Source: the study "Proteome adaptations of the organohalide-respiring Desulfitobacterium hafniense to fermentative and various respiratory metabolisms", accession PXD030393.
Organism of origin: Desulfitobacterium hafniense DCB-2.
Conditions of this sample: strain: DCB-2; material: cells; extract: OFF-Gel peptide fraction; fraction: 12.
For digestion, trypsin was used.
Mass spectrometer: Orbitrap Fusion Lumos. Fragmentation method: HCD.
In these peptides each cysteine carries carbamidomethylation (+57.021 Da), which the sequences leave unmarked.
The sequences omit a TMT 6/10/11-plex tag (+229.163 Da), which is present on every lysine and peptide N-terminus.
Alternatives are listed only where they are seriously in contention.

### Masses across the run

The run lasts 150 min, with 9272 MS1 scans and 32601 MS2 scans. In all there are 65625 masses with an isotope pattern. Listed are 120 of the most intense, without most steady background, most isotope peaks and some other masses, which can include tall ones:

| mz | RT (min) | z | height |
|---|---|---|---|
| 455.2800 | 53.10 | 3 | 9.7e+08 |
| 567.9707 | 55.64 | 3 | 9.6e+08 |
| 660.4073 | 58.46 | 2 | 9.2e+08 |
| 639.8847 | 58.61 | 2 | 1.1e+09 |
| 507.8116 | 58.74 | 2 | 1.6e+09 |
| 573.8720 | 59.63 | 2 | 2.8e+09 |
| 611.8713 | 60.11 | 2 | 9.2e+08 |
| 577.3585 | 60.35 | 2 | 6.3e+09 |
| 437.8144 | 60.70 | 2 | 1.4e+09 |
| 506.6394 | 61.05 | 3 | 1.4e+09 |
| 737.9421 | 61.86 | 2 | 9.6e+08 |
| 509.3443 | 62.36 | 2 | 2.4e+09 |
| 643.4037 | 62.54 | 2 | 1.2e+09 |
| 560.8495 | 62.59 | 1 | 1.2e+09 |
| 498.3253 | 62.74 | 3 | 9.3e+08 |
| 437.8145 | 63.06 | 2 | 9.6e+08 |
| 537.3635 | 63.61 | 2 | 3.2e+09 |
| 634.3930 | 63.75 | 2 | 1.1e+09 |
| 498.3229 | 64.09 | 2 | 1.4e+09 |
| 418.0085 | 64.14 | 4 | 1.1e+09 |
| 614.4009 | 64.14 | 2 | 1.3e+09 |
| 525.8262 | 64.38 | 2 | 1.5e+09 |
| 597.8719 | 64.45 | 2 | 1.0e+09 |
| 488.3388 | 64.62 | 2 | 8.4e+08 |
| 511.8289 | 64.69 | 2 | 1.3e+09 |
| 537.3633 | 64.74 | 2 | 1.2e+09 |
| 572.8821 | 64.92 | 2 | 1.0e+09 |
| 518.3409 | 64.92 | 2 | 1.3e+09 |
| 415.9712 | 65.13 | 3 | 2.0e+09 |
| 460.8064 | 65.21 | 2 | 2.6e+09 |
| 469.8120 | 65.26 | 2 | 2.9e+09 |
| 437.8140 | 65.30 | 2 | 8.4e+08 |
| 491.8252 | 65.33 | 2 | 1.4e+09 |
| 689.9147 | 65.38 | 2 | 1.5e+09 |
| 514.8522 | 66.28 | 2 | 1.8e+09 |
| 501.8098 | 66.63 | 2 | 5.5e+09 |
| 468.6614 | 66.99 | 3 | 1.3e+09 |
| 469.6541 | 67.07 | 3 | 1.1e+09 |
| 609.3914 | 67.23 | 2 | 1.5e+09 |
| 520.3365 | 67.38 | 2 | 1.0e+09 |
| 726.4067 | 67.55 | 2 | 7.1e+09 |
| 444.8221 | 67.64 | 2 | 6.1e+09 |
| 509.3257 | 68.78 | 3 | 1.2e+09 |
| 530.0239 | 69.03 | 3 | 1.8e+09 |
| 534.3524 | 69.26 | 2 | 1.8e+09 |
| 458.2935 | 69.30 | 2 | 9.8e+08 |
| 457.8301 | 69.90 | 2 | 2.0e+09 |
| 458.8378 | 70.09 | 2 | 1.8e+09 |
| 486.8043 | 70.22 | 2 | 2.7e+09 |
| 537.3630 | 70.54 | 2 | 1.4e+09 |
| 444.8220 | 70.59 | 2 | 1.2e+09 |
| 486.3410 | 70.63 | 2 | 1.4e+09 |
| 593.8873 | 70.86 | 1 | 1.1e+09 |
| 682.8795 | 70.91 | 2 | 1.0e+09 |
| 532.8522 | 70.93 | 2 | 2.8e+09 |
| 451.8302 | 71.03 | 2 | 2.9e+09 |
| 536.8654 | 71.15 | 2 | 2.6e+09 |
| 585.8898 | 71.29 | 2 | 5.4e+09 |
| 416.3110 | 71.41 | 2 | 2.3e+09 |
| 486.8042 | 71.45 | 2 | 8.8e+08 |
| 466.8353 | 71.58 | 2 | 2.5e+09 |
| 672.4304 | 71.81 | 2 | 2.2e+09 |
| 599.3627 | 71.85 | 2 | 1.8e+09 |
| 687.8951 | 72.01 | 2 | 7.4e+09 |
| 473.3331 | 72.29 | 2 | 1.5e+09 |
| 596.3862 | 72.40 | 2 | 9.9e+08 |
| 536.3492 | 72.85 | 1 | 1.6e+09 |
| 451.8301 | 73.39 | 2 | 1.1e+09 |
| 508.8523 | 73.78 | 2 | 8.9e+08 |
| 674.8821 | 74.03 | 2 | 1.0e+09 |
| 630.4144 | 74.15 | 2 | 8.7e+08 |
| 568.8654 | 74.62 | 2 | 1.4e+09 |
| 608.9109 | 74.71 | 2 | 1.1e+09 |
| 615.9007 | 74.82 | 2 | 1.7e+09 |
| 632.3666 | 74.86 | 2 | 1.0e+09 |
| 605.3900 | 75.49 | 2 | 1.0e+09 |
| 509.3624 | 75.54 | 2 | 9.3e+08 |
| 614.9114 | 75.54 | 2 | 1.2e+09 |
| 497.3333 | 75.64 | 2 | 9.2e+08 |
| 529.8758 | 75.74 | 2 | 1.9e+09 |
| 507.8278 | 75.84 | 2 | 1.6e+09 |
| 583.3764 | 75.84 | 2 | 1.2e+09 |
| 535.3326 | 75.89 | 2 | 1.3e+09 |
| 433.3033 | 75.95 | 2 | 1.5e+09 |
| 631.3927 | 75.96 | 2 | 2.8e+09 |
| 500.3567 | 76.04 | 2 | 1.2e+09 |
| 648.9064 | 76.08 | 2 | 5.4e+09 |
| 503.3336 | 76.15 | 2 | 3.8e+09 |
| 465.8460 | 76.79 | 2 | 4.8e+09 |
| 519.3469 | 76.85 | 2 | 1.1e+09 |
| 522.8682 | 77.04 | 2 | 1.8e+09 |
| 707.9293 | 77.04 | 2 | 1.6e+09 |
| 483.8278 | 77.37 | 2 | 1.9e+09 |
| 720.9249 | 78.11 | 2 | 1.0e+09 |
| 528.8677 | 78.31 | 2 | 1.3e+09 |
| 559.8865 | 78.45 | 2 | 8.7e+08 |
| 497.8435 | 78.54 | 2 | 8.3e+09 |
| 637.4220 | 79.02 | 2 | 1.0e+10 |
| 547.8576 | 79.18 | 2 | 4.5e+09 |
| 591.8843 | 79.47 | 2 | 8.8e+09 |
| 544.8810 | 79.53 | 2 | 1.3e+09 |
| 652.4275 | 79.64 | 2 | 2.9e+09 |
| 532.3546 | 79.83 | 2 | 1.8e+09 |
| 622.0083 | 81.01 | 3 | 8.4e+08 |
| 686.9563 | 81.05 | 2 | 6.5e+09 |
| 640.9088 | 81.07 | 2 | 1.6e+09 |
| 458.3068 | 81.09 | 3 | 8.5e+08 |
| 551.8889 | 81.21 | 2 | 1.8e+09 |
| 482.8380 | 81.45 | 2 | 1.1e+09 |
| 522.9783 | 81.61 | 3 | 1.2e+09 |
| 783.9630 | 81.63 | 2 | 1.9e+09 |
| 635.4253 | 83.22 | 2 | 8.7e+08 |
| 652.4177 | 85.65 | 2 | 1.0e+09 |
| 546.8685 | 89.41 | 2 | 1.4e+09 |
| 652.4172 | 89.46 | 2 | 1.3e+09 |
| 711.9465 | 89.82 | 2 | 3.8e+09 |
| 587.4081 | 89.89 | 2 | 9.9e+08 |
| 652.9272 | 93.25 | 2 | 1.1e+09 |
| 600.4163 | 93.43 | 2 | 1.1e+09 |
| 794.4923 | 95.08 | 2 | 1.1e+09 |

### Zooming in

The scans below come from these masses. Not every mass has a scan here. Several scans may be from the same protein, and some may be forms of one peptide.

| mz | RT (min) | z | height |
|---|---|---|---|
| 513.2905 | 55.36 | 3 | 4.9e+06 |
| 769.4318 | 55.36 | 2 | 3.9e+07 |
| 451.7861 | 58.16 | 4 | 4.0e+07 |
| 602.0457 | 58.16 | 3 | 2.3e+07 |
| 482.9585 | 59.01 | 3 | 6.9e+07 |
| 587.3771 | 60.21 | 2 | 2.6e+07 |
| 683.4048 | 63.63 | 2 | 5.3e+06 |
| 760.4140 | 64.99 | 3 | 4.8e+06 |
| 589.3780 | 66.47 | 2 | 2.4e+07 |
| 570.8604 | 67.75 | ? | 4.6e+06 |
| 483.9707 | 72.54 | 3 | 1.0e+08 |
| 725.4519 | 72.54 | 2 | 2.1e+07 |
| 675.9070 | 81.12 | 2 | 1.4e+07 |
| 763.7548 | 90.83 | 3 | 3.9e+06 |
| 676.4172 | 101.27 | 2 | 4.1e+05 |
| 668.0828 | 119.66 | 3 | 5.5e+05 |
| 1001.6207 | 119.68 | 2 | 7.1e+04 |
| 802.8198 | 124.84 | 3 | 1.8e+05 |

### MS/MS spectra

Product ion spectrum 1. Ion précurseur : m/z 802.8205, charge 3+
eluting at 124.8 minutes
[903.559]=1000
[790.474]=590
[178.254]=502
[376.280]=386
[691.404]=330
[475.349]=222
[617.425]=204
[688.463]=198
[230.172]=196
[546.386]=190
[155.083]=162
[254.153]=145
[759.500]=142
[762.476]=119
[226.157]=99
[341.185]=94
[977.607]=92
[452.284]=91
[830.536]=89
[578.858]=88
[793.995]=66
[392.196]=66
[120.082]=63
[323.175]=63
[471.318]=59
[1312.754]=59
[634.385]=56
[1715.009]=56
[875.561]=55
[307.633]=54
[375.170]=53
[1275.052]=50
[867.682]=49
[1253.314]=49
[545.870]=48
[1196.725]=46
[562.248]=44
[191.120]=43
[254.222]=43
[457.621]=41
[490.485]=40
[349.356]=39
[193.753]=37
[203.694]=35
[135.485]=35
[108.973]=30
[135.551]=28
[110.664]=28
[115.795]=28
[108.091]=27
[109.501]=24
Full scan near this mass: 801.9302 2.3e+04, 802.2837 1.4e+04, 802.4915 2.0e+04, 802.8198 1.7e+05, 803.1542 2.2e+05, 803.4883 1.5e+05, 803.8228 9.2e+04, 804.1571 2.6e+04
Proposed sequence: GIAYGVIPGVSSVFAAAAAVK (confident)
Explained peaks: 376.280: y1, 475.349: y2, 546.386: y3, 617.425: y4, 688.463: y5, 759.500: y6, 830.536: y7, 977.607: y8, 471.318: b3, 634.385: b4, 691.404: b5, 790.474: b6, 903.559: b7, 1312.754: b12-H2O, 762.476: a6, 875.561: a7, 155.083: int. PG, 254.153: int. PGV, 341.185: int. PGVS, 120.082: immonium F, 230.172: whole tag

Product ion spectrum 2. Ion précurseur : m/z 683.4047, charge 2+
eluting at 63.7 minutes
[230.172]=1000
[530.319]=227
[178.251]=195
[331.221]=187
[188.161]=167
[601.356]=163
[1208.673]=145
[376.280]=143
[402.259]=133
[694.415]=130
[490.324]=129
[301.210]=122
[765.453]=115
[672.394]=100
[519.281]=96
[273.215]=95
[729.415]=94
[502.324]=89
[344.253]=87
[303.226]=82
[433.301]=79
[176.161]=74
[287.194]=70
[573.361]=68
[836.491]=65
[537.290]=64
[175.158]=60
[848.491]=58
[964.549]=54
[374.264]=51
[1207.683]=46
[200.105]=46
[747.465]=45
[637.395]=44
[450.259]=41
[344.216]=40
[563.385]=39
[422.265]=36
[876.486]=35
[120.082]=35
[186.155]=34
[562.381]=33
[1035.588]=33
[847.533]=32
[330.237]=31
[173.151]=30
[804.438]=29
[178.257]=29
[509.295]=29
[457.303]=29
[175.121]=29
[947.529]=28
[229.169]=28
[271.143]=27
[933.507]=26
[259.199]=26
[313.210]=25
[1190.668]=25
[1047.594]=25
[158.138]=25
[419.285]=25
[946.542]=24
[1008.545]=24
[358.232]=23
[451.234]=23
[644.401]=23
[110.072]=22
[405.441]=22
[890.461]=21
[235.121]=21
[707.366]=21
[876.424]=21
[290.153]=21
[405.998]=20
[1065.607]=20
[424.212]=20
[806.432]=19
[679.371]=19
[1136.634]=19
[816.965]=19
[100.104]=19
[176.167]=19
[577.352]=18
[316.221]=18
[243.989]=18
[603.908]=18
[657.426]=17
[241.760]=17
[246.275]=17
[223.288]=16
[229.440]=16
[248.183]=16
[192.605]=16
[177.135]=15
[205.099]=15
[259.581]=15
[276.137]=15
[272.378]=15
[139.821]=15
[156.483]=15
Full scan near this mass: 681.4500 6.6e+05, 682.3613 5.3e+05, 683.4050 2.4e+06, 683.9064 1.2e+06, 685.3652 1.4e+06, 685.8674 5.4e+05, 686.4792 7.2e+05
Proposed sequence: TAQAAGFGGK (confident)
Explained peaks: 376.280: y1, 433.301: y2, 490.324: y3, 637.395: y4, 694.415: y5, 765.453: y6, 836.491: y7, 964.549: y8, 1035.588: y9, 331.221: b1, 402.259: b2, 530.319: b3, 601.356: b4, 672.394: b5, 729.415: b6, 876.486: b7, 933.507: b8, 947.529: y8-NH3, 303.226: a1, 374.264: a2, 502.324: a3, 573.361: a4, 644.401: a5, 848.491: a7, 200.105: int. AAG, 271.143: int. AQA, 276.137: int. AGF, 120.082: immonium F, 230.172: whole tag

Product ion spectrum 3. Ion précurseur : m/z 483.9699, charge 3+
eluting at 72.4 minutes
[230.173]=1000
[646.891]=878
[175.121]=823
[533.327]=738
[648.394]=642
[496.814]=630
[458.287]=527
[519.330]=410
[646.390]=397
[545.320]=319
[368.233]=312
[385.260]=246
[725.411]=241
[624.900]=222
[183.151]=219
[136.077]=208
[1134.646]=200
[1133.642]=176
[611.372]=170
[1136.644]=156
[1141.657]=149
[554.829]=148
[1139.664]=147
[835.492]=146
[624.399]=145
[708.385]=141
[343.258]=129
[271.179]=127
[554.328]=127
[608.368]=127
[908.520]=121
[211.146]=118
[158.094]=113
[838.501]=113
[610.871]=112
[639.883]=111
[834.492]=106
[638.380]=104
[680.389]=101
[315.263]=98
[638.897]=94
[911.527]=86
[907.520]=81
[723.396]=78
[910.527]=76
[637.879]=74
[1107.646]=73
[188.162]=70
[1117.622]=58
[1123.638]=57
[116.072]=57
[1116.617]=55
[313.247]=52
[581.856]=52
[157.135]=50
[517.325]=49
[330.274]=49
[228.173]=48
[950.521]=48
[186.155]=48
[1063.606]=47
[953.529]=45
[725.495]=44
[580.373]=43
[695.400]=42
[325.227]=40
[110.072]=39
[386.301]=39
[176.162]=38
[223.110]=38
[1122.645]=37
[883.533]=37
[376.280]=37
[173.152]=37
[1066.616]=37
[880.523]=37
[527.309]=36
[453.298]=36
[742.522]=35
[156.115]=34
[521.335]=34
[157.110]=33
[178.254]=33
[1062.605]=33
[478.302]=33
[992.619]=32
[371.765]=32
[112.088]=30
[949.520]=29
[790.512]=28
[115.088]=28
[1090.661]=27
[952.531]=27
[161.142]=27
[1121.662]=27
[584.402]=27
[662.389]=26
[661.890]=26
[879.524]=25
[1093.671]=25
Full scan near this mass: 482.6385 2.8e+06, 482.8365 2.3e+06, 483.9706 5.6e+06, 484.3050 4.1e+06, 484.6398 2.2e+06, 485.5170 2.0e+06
Proposed sequence: LDSYKPLR (confident)
Explained peaks: 175.121: y1, 385.260: y3, 742.522: y4, 371.765: y4++, 453.298: y5++, 992.619: y6, 496.814: y6++, 1107.646: y7, 554.328: y7++, 343.258: b1, 458.287: b2, 545.320: b3, 708.385: b4, 533.327: b5++, 581.856: b6++, 157.110: y1-H2O, 158.094: y1-NH3, 271.179: y2-NH3, 368.233: y3-NH3, 725.495: y4-NH3, 527.309: b3-H2O, 315.263: a1, 517.325: a3, 680.389: a4, 608.368: int. SYK, 723.396: int. DSYK, 112.088: immonium R-NH3, 136.077: immonium Y, 230.173: whole tag, 554.829: y7++ isotope

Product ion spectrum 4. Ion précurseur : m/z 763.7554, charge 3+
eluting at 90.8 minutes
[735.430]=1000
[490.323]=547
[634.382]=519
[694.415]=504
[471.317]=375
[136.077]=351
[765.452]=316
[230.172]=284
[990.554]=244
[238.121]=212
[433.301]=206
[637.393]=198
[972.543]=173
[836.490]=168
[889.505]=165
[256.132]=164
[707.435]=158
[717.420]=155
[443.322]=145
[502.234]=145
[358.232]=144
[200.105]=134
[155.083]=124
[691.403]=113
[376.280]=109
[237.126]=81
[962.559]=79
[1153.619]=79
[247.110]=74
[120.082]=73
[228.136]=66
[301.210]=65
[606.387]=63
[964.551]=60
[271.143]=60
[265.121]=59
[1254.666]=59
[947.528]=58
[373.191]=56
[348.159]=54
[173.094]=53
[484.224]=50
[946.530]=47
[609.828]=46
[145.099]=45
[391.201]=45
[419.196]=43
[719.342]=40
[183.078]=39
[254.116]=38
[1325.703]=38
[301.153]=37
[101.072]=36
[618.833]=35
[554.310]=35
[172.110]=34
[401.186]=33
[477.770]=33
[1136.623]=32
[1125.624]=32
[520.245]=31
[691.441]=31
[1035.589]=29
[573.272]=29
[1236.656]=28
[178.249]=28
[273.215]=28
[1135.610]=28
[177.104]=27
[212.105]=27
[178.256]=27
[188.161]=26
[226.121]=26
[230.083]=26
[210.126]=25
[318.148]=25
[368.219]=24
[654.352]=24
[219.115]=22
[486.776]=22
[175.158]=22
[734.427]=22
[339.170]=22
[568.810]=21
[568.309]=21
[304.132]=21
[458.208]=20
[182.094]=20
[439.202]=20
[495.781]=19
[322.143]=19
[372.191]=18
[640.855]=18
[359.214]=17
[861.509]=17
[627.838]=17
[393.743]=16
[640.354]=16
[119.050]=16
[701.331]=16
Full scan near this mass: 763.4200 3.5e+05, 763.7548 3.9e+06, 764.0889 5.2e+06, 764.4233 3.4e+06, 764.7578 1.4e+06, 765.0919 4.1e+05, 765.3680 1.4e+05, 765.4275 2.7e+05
Relative to scan 2, this peptide measures about 923.45 Da heavier. The peaks in common include that scan's y2, y3, y4, y5, y6, y7, y8 and y9. Shifted by that mass: that scan's b1 to 1254.666 (b10 here), b2 to 1325.703 (b11 here).
Proposed sequence: AGIYTPGTYTAQAAGFGGK (confident)
Explained peaks: 376.280: y1, 433.301: y2, 490.323: y3, 637.393: y4, 694.415: y5, 765.452: y6, 836.490: y7, 964.551: y8, 1035.589: y9, 301.210: b1, 358.232: b2, 471.317: b3, 634.382: b4, 735.430: b5, 889.505: b7, 990.554: b8, 1153.619: b9, 1254.666: b10, 1325.703: b11, 947.528: y8-NH3, 717.420: b5-H2O, 972.543: b8-H2O, 1135.610: b9-H2O, 1236.656: b10-H2O, 273.215: a1, 443.322: a3, 606.387: a4, 707.435: a5, 861.509: a7, 962.559: a8, 1125.624: a9, 145.099: int. TA-CO, 155.083: int. PG, 172.110: int. AQ-CO, 173.094: int. TA, 200.105: int. AQ, 237.126: int. YT-CO, 238.121: int. TPG-H2O, 247.110: int. YT-H2O, 256.132: int. TPG, 265.121: int. YT, 271.143: int. AQA, 301.153: int. TAQ, 304.132: int. GTY-H2O, 322.143: int. GTY, 372.191: int. TAQA, 419.196: int. YTPG, 520.245: int. PGTYT, 101.072: immonium Q, 120.082: immonium F, 136.077: immonium Y, 230.172: whole tag, 1136.623: b9-H2O isotope

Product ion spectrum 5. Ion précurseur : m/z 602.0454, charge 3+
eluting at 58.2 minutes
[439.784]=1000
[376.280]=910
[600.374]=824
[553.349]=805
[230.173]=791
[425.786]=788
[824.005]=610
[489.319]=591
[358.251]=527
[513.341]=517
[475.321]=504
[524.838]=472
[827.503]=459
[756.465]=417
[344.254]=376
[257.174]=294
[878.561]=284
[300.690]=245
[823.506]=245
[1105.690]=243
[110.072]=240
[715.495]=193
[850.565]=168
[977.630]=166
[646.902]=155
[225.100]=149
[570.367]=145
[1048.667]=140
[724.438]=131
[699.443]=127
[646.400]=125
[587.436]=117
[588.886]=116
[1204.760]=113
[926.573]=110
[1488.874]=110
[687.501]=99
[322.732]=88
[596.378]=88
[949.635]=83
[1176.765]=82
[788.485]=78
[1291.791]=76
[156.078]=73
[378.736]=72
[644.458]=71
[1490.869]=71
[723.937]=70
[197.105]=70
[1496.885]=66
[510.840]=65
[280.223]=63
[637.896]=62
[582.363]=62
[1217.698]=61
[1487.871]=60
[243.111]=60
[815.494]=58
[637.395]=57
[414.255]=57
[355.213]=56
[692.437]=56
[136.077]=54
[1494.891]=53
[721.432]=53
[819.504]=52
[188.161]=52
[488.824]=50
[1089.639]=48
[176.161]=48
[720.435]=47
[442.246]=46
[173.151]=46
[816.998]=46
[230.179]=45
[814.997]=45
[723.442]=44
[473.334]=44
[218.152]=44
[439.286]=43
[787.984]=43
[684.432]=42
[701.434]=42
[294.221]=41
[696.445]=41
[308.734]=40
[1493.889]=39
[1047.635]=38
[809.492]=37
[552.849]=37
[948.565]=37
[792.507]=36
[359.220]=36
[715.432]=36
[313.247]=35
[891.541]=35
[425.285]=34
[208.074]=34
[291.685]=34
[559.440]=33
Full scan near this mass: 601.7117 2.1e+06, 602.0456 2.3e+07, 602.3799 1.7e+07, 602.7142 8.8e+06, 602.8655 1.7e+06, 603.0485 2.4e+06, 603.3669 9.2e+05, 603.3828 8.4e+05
Proposed sequence: KGAYVAGVSHK (confident)
Explained peaks: 376.280: y1, 513.341: y2, 257.174: y2++, 600.374: y3, 300.690: y3++, 699.443: y4, 756.465: y5, 378.736: y5++, 827.503: y6, 414.255: y6++, 926.573: y7, 1089.639: y8, 1217.698: y10, 587.436: b1, 294.221: b1++, 644.458: b2, 322.732: b2++, 715.495: b3, 358.251: b3++, 878.561: b4, 439.784: b4++, 977.630: b5, 489.319: b5++, 1048.667: b6, 524.838: b6++, 1105.690: b7, 553.349: b7++, 1204.760: b8, 1291.791: b9, 646.400: b9++, 582.363: y3-H2O, 291.685: y3-H2O++, 809.492: y6-H2O, 637.395: b9-H2O++, 559.440: a1, 687.501: a3, 850.565: a4, 949.635: a5, 1176.765: a8, 197.105: int. SH-CO, 225.100: int. SH, 110.072: immonium H, 136.077: immonium Y, 230.173: whole tag, 637.896: b9-H2O++ isotope, 646.902: b9++ isotope

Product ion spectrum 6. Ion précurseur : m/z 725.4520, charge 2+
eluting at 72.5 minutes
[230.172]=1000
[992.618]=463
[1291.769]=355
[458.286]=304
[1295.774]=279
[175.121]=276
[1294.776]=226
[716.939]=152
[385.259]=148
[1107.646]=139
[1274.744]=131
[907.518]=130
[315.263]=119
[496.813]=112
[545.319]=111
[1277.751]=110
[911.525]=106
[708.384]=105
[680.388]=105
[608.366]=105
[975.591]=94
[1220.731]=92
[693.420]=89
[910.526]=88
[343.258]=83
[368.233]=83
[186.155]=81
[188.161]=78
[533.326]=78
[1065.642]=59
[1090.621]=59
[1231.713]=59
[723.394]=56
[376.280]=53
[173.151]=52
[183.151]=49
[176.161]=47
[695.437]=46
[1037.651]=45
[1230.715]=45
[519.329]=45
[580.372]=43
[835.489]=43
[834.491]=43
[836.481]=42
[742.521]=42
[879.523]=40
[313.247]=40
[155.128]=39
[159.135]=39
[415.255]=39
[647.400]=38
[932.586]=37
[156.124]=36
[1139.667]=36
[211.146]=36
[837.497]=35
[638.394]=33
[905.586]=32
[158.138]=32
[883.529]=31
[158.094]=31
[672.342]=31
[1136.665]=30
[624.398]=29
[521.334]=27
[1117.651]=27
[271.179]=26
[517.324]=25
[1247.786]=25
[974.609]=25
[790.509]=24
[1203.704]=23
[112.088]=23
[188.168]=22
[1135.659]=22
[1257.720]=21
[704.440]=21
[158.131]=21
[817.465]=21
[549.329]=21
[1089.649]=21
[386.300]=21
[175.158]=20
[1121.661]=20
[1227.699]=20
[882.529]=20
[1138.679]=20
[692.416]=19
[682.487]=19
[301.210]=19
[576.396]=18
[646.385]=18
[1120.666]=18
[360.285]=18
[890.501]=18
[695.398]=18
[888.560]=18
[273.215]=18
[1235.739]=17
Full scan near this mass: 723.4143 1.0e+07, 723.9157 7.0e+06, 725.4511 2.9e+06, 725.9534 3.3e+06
Same neutral mass as scan 3, in a different charge state and at about the same time. Recurring here: scan 3's b4, b5++, y1, y3, y4, y6, y6++ and y7.
Proposed sequence: LDSYKPLR (confident)
Explained peaks: 175.121: y1, 385.259: y3, 742.521: y4, 905.586: y5, 992.618: y6, 496.813: y6++, 1107.646: y7, 343.258: b1, 458.286: b2, 545.319: b3, 708.384: b4, 1065.642: b5, 533.326: b5++, 638.394: b7++, 158.094: y1-NH3, 271.179: y2-NH3, 368.233: y3-NH3, 888.560: y5-NH3, 974.609: y6-H2O, 975.591: y6-NH3, 1090.621: y7-NH3, 315.263: a1, 517.324: a3, 680.388: a4, 1037.651: a5, 716.939: p-NH3++, 608.366: int. SYK, 723.394: int. DSYK, 112.088: immonium R-NH3, 230.172: whole tag

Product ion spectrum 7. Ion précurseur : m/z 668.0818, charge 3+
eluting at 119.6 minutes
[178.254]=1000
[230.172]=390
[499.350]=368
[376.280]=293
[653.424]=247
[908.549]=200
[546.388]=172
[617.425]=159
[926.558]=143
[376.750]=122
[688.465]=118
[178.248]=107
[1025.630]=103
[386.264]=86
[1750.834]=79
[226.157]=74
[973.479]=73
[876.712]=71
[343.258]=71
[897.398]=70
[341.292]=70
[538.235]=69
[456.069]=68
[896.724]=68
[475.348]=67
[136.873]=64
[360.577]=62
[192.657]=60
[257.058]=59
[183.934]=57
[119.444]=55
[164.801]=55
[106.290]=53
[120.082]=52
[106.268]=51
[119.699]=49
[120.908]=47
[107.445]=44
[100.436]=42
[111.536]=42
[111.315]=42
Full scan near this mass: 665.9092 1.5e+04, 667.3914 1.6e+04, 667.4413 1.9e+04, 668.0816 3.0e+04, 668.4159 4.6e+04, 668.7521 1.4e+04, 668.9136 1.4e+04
Against scan 1, this peptide measures about 404.22 Da lighter. The peaks in common include that scan's y1, y2, y3, y4 and y5. Shifted by that mass: that scan's b6 to 386.264 (b2 here), b7 to 499.350 (b3 here).
Proposed sequence: GVIPGVSSVFAAAAAVK (confident)
Explained peaks: 376.280: y1, 475.348: y2, 546.388: y3, 617.425: y4, 688.465: y5, 386.264: b2, 499.350: b3, 653.424: b5, 926.558: b8, 1025.630: b9, 908.549: b8-H2O, 120.082: immonium F, 230.172: whole tag

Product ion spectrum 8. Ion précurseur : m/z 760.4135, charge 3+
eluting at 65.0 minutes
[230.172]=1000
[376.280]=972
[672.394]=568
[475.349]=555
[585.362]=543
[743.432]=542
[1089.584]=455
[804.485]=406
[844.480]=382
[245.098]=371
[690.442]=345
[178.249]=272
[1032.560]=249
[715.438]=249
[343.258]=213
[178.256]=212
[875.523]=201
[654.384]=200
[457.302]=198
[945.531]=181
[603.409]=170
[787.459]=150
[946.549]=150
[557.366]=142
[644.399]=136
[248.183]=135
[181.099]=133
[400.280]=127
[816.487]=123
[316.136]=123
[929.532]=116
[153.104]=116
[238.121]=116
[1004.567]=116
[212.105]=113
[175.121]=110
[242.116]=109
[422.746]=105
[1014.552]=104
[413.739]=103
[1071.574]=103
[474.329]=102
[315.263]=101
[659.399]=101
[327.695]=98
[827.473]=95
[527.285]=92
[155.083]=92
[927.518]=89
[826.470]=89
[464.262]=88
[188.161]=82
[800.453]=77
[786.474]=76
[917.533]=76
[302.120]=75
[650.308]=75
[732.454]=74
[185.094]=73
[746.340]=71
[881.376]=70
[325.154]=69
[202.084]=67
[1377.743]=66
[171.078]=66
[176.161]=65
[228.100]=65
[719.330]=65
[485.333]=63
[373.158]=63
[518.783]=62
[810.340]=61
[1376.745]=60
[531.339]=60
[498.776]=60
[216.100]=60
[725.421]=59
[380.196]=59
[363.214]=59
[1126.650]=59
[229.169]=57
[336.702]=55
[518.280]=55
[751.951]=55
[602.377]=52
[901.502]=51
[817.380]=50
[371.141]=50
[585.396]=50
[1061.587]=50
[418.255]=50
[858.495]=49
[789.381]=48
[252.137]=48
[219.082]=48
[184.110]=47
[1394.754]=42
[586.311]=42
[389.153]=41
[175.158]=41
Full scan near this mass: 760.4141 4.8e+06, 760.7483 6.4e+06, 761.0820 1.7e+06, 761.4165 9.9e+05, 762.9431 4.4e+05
Proposed sequence: LGGQSATTSGPM[Oxidation]AANSQVK (confident)
Explained peaks: 376.280: y1, 475.349: y2, 603.409: y3, 690.442: y4, 804.485: y5, 875.523: y6, 343.258: b1, 400.280: b2, 457.302: b3, 585.362: b4, 672.394: b5, 743.432: b6, 844.480: b7, 945.531: b8, 1032.560: b9, 1089.584: b10, 585.396: y3-H2O, 786.474: y5-H2O, 787.459: y5-NH3, 858.495: y6-NH3, 929.532: y7-NH3, 1126.650: y9-CH4SO, 654.384: b5-H2O, 725.421: b6-H2O, 826.470: b7-H2O, 927.518: b8-H2O, 1014.552: b9-H2O, 1071.574: b10-H2O, 315.263: a1, 557.366: a4, 644.399: a5, 715.438: a6, 816.487: a7, 917.533: a8, 1004.567: a9, 1061.587: a10, 155.083: int. GP, 202.084: int. NS, 216.100: int. QS, 219.082: int. M[Oxidation]A, 242.116: int. SGP, 245.098: int. PM[Oxidation], 302.120: int. GPM[Oxidation], 316.136: int. PM[Oxidation]A, 373.158: int. GPM[Oxidation]A, 389.153: int. SGPM[Oxidation], 230.172: whole tag, 827.473: b7-H2O isotope

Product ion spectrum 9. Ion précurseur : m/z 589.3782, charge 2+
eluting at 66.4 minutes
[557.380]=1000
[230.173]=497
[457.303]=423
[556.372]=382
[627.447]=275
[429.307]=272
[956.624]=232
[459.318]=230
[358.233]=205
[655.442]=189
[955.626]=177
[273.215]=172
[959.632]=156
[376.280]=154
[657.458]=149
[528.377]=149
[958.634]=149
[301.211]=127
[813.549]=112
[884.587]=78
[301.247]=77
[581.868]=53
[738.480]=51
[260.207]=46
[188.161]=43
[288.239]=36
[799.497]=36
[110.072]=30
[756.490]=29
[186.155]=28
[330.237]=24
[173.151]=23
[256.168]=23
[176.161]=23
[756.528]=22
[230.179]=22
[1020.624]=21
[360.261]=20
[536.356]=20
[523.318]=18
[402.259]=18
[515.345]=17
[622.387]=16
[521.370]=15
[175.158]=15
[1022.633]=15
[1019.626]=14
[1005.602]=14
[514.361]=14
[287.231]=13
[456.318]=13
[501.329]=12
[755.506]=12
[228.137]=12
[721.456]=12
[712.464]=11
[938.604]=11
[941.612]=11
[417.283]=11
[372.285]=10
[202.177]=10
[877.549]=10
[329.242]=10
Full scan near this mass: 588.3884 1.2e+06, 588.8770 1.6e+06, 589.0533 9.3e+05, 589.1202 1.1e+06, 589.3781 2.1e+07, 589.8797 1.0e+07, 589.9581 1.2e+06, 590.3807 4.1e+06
Proposed sequence: AGVVVM[Oxidation]K (confident)
Explained peaks: 376.280: y1, 523.318: y2, 622.387: y3, 721.456: y4, 877.549: y6, 301.211: b1, 358.233: b2, 457.303: b3, 556.372: b4, 655.442: b5, 459.318: y2-CH4SO, 657.458: y4-CH4SO, 756.528: y5-CH4SO, 813.549: y6-CH4SO, 738.480: b6-CH4SO, 273.215: a1, 330.237: a2, 429.307: a3, 528.377: a4, 627.447: a5, 557.380: p-CH4SO++, 256.168: int. GVV, 230.173: whole tag

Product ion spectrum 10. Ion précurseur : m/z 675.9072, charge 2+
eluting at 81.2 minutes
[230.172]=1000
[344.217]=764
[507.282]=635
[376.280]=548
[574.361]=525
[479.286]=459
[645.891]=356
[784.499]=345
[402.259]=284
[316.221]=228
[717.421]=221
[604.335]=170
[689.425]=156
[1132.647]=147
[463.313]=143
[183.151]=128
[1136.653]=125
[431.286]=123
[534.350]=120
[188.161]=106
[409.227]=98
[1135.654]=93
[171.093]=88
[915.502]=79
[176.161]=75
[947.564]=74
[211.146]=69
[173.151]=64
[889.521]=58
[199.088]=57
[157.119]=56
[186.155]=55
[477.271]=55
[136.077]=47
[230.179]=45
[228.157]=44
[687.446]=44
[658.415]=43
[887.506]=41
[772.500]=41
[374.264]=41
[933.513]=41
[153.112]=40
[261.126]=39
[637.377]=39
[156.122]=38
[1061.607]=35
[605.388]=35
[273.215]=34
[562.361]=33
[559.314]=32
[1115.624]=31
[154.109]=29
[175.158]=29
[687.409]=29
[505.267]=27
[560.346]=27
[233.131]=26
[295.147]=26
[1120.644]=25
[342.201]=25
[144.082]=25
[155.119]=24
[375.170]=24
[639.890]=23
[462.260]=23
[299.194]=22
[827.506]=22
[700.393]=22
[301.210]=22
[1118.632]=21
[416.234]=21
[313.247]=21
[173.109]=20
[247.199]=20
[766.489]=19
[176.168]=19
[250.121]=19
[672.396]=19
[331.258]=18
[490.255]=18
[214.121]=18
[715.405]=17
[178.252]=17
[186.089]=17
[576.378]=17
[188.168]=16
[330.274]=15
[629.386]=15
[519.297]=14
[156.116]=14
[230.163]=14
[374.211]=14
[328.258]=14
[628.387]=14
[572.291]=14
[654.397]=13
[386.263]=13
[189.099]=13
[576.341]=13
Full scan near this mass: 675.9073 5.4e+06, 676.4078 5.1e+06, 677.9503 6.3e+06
Proposed sequence: not identified

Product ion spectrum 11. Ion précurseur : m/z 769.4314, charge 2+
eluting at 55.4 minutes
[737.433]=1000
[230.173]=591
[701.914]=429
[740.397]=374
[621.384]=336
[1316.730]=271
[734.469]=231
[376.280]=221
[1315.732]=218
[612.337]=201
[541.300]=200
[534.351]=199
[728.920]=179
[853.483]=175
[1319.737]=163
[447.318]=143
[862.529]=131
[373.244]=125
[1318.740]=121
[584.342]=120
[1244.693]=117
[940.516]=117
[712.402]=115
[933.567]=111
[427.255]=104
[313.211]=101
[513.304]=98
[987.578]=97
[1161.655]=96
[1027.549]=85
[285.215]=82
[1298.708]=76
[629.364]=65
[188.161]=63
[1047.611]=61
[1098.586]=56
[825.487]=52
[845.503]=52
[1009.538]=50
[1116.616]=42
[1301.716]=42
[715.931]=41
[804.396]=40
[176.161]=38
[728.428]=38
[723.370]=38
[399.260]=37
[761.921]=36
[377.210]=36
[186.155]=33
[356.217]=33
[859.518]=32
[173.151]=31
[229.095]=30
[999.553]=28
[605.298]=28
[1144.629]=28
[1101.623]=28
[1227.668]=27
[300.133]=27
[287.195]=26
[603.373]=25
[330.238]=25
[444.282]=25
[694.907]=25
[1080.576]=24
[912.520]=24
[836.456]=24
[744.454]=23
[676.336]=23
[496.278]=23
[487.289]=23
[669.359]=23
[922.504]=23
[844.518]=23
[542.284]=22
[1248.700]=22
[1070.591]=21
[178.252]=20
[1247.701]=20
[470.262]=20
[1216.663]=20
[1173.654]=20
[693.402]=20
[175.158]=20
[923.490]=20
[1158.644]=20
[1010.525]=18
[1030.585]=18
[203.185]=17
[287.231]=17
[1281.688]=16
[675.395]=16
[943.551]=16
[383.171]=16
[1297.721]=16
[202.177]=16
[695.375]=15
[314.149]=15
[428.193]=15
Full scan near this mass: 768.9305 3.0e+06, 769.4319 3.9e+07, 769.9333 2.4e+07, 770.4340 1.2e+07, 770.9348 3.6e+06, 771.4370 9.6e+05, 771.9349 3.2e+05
Proposed sequence: M[Oxidation]NNAQLSSAK (confident)
Explained peaks: 376.280: y1, 447.318: y2, 534.351: y3, 621.384: y4, 734.469: y5, 862.529: y6, 933.567: y7, 1047.611: y8, 1161.655: y9, 377.210: b1, 605.298: b3, 676.336: b4, 804.396: b5, 603.373: y4-H2O, 844.518: y6-H2O, 845.503: y6-NH3, 1030.585: y8-NH3, 1144.629: y9-NH3, 427.255: b2-CH4SO, 541.300: b3-CH4SO, 612.337: b4-CH4SO, 740.397: b5-CH4SO, 853.483: b6-CH4SO, 940.516: b7-CH4SO, 1027.549: b8-CH4SO, 1098.586: b9-CH4SO, 737.433: p-CH4SO++, 300.133: int. NNA, 314.149: int. NAQ, 428.193: int. NNAQ, 230.173: whole tag

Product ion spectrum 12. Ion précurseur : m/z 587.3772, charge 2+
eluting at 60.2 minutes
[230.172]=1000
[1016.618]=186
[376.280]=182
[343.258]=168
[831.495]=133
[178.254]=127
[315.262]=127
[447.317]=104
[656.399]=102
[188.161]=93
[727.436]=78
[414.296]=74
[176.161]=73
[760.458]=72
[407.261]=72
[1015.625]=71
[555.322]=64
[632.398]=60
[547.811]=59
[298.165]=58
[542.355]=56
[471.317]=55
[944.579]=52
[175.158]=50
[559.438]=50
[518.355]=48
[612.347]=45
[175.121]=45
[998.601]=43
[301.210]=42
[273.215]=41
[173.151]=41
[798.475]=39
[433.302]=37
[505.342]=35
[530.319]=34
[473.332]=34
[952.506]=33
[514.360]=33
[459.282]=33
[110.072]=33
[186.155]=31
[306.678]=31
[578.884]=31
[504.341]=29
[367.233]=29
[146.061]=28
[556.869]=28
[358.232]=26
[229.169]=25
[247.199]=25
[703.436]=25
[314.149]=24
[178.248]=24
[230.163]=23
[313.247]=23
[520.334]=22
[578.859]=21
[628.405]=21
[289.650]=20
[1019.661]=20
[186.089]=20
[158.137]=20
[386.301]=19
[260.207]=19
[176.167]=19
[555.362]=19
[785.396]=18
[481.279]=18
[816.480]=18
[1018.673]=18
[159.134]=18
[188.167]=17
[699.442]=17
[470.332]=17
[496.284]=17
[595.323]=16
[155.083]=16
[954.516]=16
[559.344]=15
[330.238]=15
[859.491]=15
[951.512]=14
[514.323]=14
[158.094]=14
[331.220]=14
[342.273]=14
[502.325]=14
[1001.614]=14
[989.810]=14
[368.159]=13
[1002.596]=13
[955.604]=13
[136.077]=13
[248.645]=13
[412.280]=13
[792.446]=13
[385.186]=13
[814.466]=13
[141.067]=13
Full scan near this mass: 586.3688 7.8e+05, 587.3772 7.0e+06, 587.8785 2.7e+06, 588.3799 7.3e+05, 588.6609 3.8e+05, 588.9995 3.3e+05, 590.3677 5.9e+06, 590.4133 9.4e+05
Proposed sequence: LAGANAAK (confident)
Explained peaks: 376.280: y1, 447.317: y2, 518.355: y3, 632.398: y4, 703.436: y5, 760.458: y6, 831.495: y7, 343.258: b1, 414.296: b2, 471.317: b3, 542.355: b4, 656.399: b5, 727.436: b6, 798.475: b7, 814.466: y7-NH3, 315.262: a1, 386.301: a2, 514.360: a4, 628.405: a5, 699.442: a6, 578.859: p-NH3++, 314.149: int. AGAN, 230.172: whole tag

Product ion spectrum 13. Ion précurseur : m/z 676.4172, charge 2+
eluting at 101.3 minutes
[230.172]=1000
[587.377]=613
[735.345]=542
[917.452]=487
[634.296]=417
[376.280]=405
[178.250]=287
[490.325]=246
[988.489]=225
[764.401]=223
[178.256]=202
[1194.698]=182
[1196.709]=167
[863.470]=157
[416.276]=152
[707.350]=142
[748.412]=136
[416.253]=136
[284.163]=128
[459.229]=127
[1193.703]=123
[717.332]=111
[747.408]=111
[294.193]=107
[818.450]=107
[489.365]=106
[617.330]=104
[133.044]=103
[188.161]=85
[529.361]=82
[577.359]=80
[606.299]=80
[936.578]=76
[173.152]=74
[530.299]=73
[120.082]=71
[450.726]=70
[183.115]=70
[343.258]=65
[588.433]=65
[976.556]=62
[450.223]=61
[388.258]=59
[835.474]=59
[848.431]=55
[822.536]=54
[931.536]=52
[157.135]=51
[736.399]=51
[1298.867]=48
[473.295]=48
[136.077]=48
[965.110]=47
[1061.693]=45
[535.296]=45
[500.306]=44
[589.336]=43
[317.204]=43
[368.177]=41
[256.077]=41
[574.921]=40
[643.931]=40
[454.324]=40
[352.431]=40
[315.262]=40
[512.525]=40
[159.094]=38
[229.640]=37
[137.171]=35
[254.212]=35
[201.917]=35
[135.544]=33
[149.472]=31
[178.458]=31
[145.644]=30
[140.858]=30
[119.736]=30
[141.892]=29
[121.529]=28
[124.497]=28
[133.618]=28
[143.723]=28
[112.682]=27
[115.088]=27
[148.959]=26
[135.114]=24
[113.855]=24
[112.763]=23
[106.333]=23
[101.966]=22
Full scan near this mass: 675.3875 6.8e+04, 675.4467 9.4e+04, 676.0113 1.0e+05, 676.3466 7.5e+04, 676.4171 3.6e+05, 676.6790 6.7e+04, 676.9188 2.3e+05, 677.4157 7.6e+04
Proposed sequence: WNSFVLK (confident)
Explained peaks: 376.280: y1, 489.365: y2, 588.433: y3, 822.536: y5, 936.578: y6, 416.253: b1, 530.299: b2, 617.330: b3, 764.401: b4, 863.470: b5, 976.556: b6, 388.258: a1, 589.336: a3, 835.474: a5, 120.082: immonium F, 159.094: immonium W, 230.172: whole tag

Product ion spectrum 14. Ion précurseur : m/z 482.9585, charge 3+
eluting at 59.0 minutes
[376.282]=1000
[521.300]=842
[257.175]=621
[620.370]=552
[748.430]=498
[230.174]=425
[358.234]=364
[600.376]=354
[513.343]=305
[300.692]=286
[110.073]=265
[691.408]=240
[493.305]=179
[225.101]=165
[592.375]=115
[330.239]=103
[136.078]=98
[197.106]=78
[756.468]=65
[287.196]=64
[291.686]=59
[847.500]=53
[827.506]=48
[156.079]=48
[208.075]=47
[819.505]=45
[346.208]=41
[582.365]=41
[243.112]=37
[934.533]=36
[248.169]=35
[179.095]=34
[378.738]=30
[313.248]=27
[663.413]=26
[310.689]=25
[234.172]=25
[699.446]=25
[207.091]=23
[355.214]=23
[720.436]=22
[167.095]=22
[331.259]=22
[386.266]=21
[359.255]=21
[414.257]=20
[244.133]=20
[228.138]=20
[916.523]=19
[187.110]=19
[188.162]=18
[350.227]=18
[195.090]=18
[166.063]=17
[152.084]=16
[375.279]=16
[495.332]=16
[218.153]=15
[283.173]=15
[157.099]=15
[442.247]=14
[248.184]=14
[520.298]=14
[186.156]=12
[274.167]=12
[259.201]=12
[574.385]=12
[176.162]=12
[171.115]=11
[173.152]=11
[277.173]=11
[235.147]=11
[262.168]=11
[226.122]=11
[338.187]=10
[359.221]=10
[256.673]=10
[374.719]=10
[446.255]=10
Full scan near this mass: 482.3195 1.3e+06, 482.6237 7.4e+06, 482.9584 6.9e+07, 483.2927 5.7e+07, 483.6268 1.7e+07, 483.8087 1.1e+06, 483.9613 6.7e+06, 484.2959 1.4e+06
Compared with scan 5, this peptide measures about 357.26 Da lighter. The peaks in common include that scan's y2++, y3, y3++, y4, y5, y5++, y6 and y6++. Shifted by that mass: scan 5's b2 to 287.196 (b1 here), b3 to 358.234 (b2 here), b4 to 521.300 (b3 here), b5 to 620.370 (b4 here), b6 to 691.408 (b5 here).
Proposed sequence: GAYVAGVSHK (confident)
Explained peaks: 376.282: y1, 513.343: y2, 257.175: y2++, 600.376: y3, 300.692: y3++, 699.446: y4, 350.227: y4++, 756.468: y5, 378.738: y5++, 827.506: y6, 414.257: y6++, 287.196: b1, 358.234: b2, 521.300: b3, 620.370: b4, 691.408: b5, 748.430: b6, 847.500: b7, 934.533: b8, 359.255: y1-NH3, 495.332: y2-H2O, 582.365: y3-H2O, 291.686: y3-H2O++, 916.523: b8-H2O, 259.201: a1, 330.239: a2, 493.305: a3, 592.375: a4, 663.413: a5, 720.436: a6, 819.505: a7, 157.099: int. GV, 171.115: int. VA, 187.110: int. VS, 197.106: int. SH-CO, 207.091: int. SH-H2O, 225.101: int. SH, 226.122: int. GVS-H2O, 228.138: int. VAG, 244.133: int. GVS, 110.073: immonium H, 136.078: immonium Y, 230.174: whole tag

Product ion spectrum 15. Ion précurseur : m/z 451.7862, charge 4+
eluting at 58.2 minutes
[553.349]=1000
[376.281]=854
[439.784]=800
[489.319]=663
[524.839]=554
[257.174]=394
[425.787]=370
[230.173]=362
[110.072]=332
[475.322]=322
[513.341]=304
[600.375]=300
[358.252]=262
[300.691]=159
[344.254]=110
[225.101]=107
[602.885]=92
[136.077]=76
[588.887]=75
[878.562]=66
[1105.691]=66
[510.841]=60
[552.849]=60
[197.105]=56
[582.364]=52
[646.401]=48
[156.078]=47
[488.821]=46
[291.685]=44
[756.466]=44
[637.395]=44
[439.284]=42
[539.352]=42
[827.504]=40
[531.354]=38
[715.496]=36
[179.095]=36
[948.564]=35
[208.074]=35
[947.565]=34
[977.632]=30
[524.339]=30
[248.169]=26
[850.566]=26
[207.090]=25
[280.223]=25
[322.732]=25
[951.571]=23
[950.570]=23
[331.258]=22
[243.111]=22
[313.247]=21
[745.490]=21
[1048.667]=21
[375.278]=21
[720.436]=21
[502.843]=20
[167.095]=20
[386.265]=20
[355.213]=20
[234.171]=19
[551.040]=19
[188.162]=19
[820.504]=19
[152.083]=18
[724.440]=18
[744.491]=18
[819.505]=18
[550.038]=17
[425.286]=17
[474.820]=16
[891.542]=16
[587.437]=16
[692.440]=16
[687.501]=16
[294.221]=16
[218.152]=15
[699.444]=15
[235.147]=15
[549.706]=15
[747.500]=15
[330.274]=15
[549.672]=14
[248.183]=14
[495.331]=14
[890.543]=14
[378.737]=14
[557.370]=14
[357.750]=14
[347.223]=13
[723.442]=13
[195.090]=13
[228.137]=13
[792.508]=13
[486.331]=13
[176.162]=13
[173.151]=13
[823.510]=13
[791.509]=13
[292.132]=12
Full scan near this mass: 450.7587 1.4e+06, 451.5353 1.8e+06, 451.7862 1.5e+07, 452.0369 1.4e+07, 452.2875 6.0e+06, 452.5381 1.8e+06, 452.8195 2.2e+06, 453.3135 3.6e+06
Same neutral mass as scan 5, in a different charge state and at about the same time. The peaks in common include scan 5's y2, y2++, y3, y3++, y4, y5, y5++ and y6.
Proposed sequence: KGAYVAGVSHK (confident)
Explained peaks: 376.281: y1, 513.341: y2, 257.174: y2++, 600.375: y3, 300.691: y3++, 699.444: y4, 756.466: y5, 378.737: y5++, 827.504: y6, 587.437: b1, 294.221: b1++, 322.732: b2++, 715.496: b3, 358.252: b3++, 878.562: b4, 439.784: b4++, 977.632: b5, 489.319: b5++, 1048.667: b6, 524.839: b6++, 1105.691: b7, 553.349: b7++, 602.885: b8++, 646.401: b9++, 495.331: y2-H2O, 582.364: y3-H2O, 291.685: y3-H2O++, 637.395: b9-H2O++, 687.501: a3, 850.566: a4, 197.105: int. SH-CO, 207.090: int. SH-H2O, 225.101: int. SH, 228.137: int. VAG, 292.132: int. GAY, 110.072: immonium H, 136.077: immonium Y, 230.173: whole tag

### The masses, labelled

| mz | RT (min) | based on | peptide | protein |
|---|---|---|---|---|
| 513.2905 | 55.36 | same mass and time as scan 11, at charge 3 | M[Oxidation]NNAQLSSAK | Peptidase M42 family protein (B8FX73) |
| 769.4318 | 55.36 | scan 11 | M[Oxidation]NNAQLSSAK | Peptidase M42 family protein (B8FX73) |
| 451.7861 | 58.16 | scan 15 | KGAYVAGVSHK | Transcriptional regulator, GntR family (B8FY52) |
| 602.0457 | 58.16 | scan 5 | KGAYVAGVSHK | Transcriptional regulator, GntR family (B8FY52) |
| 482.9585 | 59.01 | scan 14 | GAYVAGVSHK | Transcriptional regulator, GntR family (B8FY52) |
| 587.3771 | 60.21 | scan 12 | LAGANAAK | Urocanate reductase (B8FPP0) |
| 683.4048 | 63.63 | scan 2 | TAQAAGFGGK | Urocanate reductase (B8FPP0) |
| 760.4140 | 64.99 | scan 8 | LGGQSATTSGPM[Oxidation]AANSQVK | Urocanate reductase (B8FPP0) |
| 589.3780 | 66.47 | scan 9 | AGVVVM[Oxidation]K | Peptidase M42 family protein (B8FX73) |
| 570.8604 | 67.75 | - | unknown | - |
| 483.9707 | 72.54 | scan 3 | LDSYKPLR | Transcriptional regulator, GntR family (B8FY52) |
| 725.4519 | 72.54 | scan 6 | LDSYKPLR | Transcriptional regulator, GntR family (B8FY52) |
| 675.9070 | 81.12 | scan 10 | unknown | - |
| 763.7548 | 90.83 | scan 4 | AGIYTPGTYTAQAAGFGGK | Urocanate reductase (B8FPP0) |
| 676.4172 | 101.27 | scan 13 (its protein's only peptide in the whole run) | WNSFVLK | Flavocytochrome c (B8FRM4) (rests on one peptide) |
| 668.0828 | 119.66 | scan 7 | GVIPGVSSVFAAAAAVK | Precorrin-4 C11-methyltransferase (B8G236) |
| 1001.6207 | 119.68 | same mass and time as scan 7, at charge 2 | GVIPGVSSVFAAAAAVK | Precorrin-4 C11-methyltransferase (B8G236) |
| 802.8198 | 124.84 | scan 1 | GIAYGVIPGVSSVFAAAAAVK | Precorrin-4 C11-methyltransferase (B8G236) |

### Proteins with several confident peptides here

- Scans 1 and 7: 2 peptides of Precorrin-4 C11-methyltransferase (Dhaf_1298, B8G236). These scans cover residues 110-130 of its 261 residues.
- Scans 2, 4, 8 and 12: 4 peptides of Urocanate reductase (Dhaf_1658, B8FPP0). These scans cover residues 33-51, 278-296 and 703-710 of its 715 residues.
- Scans 3, 5, 6, 14 and 15: 3 peptides of Transcriptional regulator, GntR family (Dhaf_0088, B8FY52). These scans cover residues 10-17 and 74-84 of its 239 residues.
- Scans 9 and 11: 2 peptides of Peptidase M42 family protein (Dhaf_2768, B8FX73). These scans cover residues 1-10 and 182-188 of its 353 residues.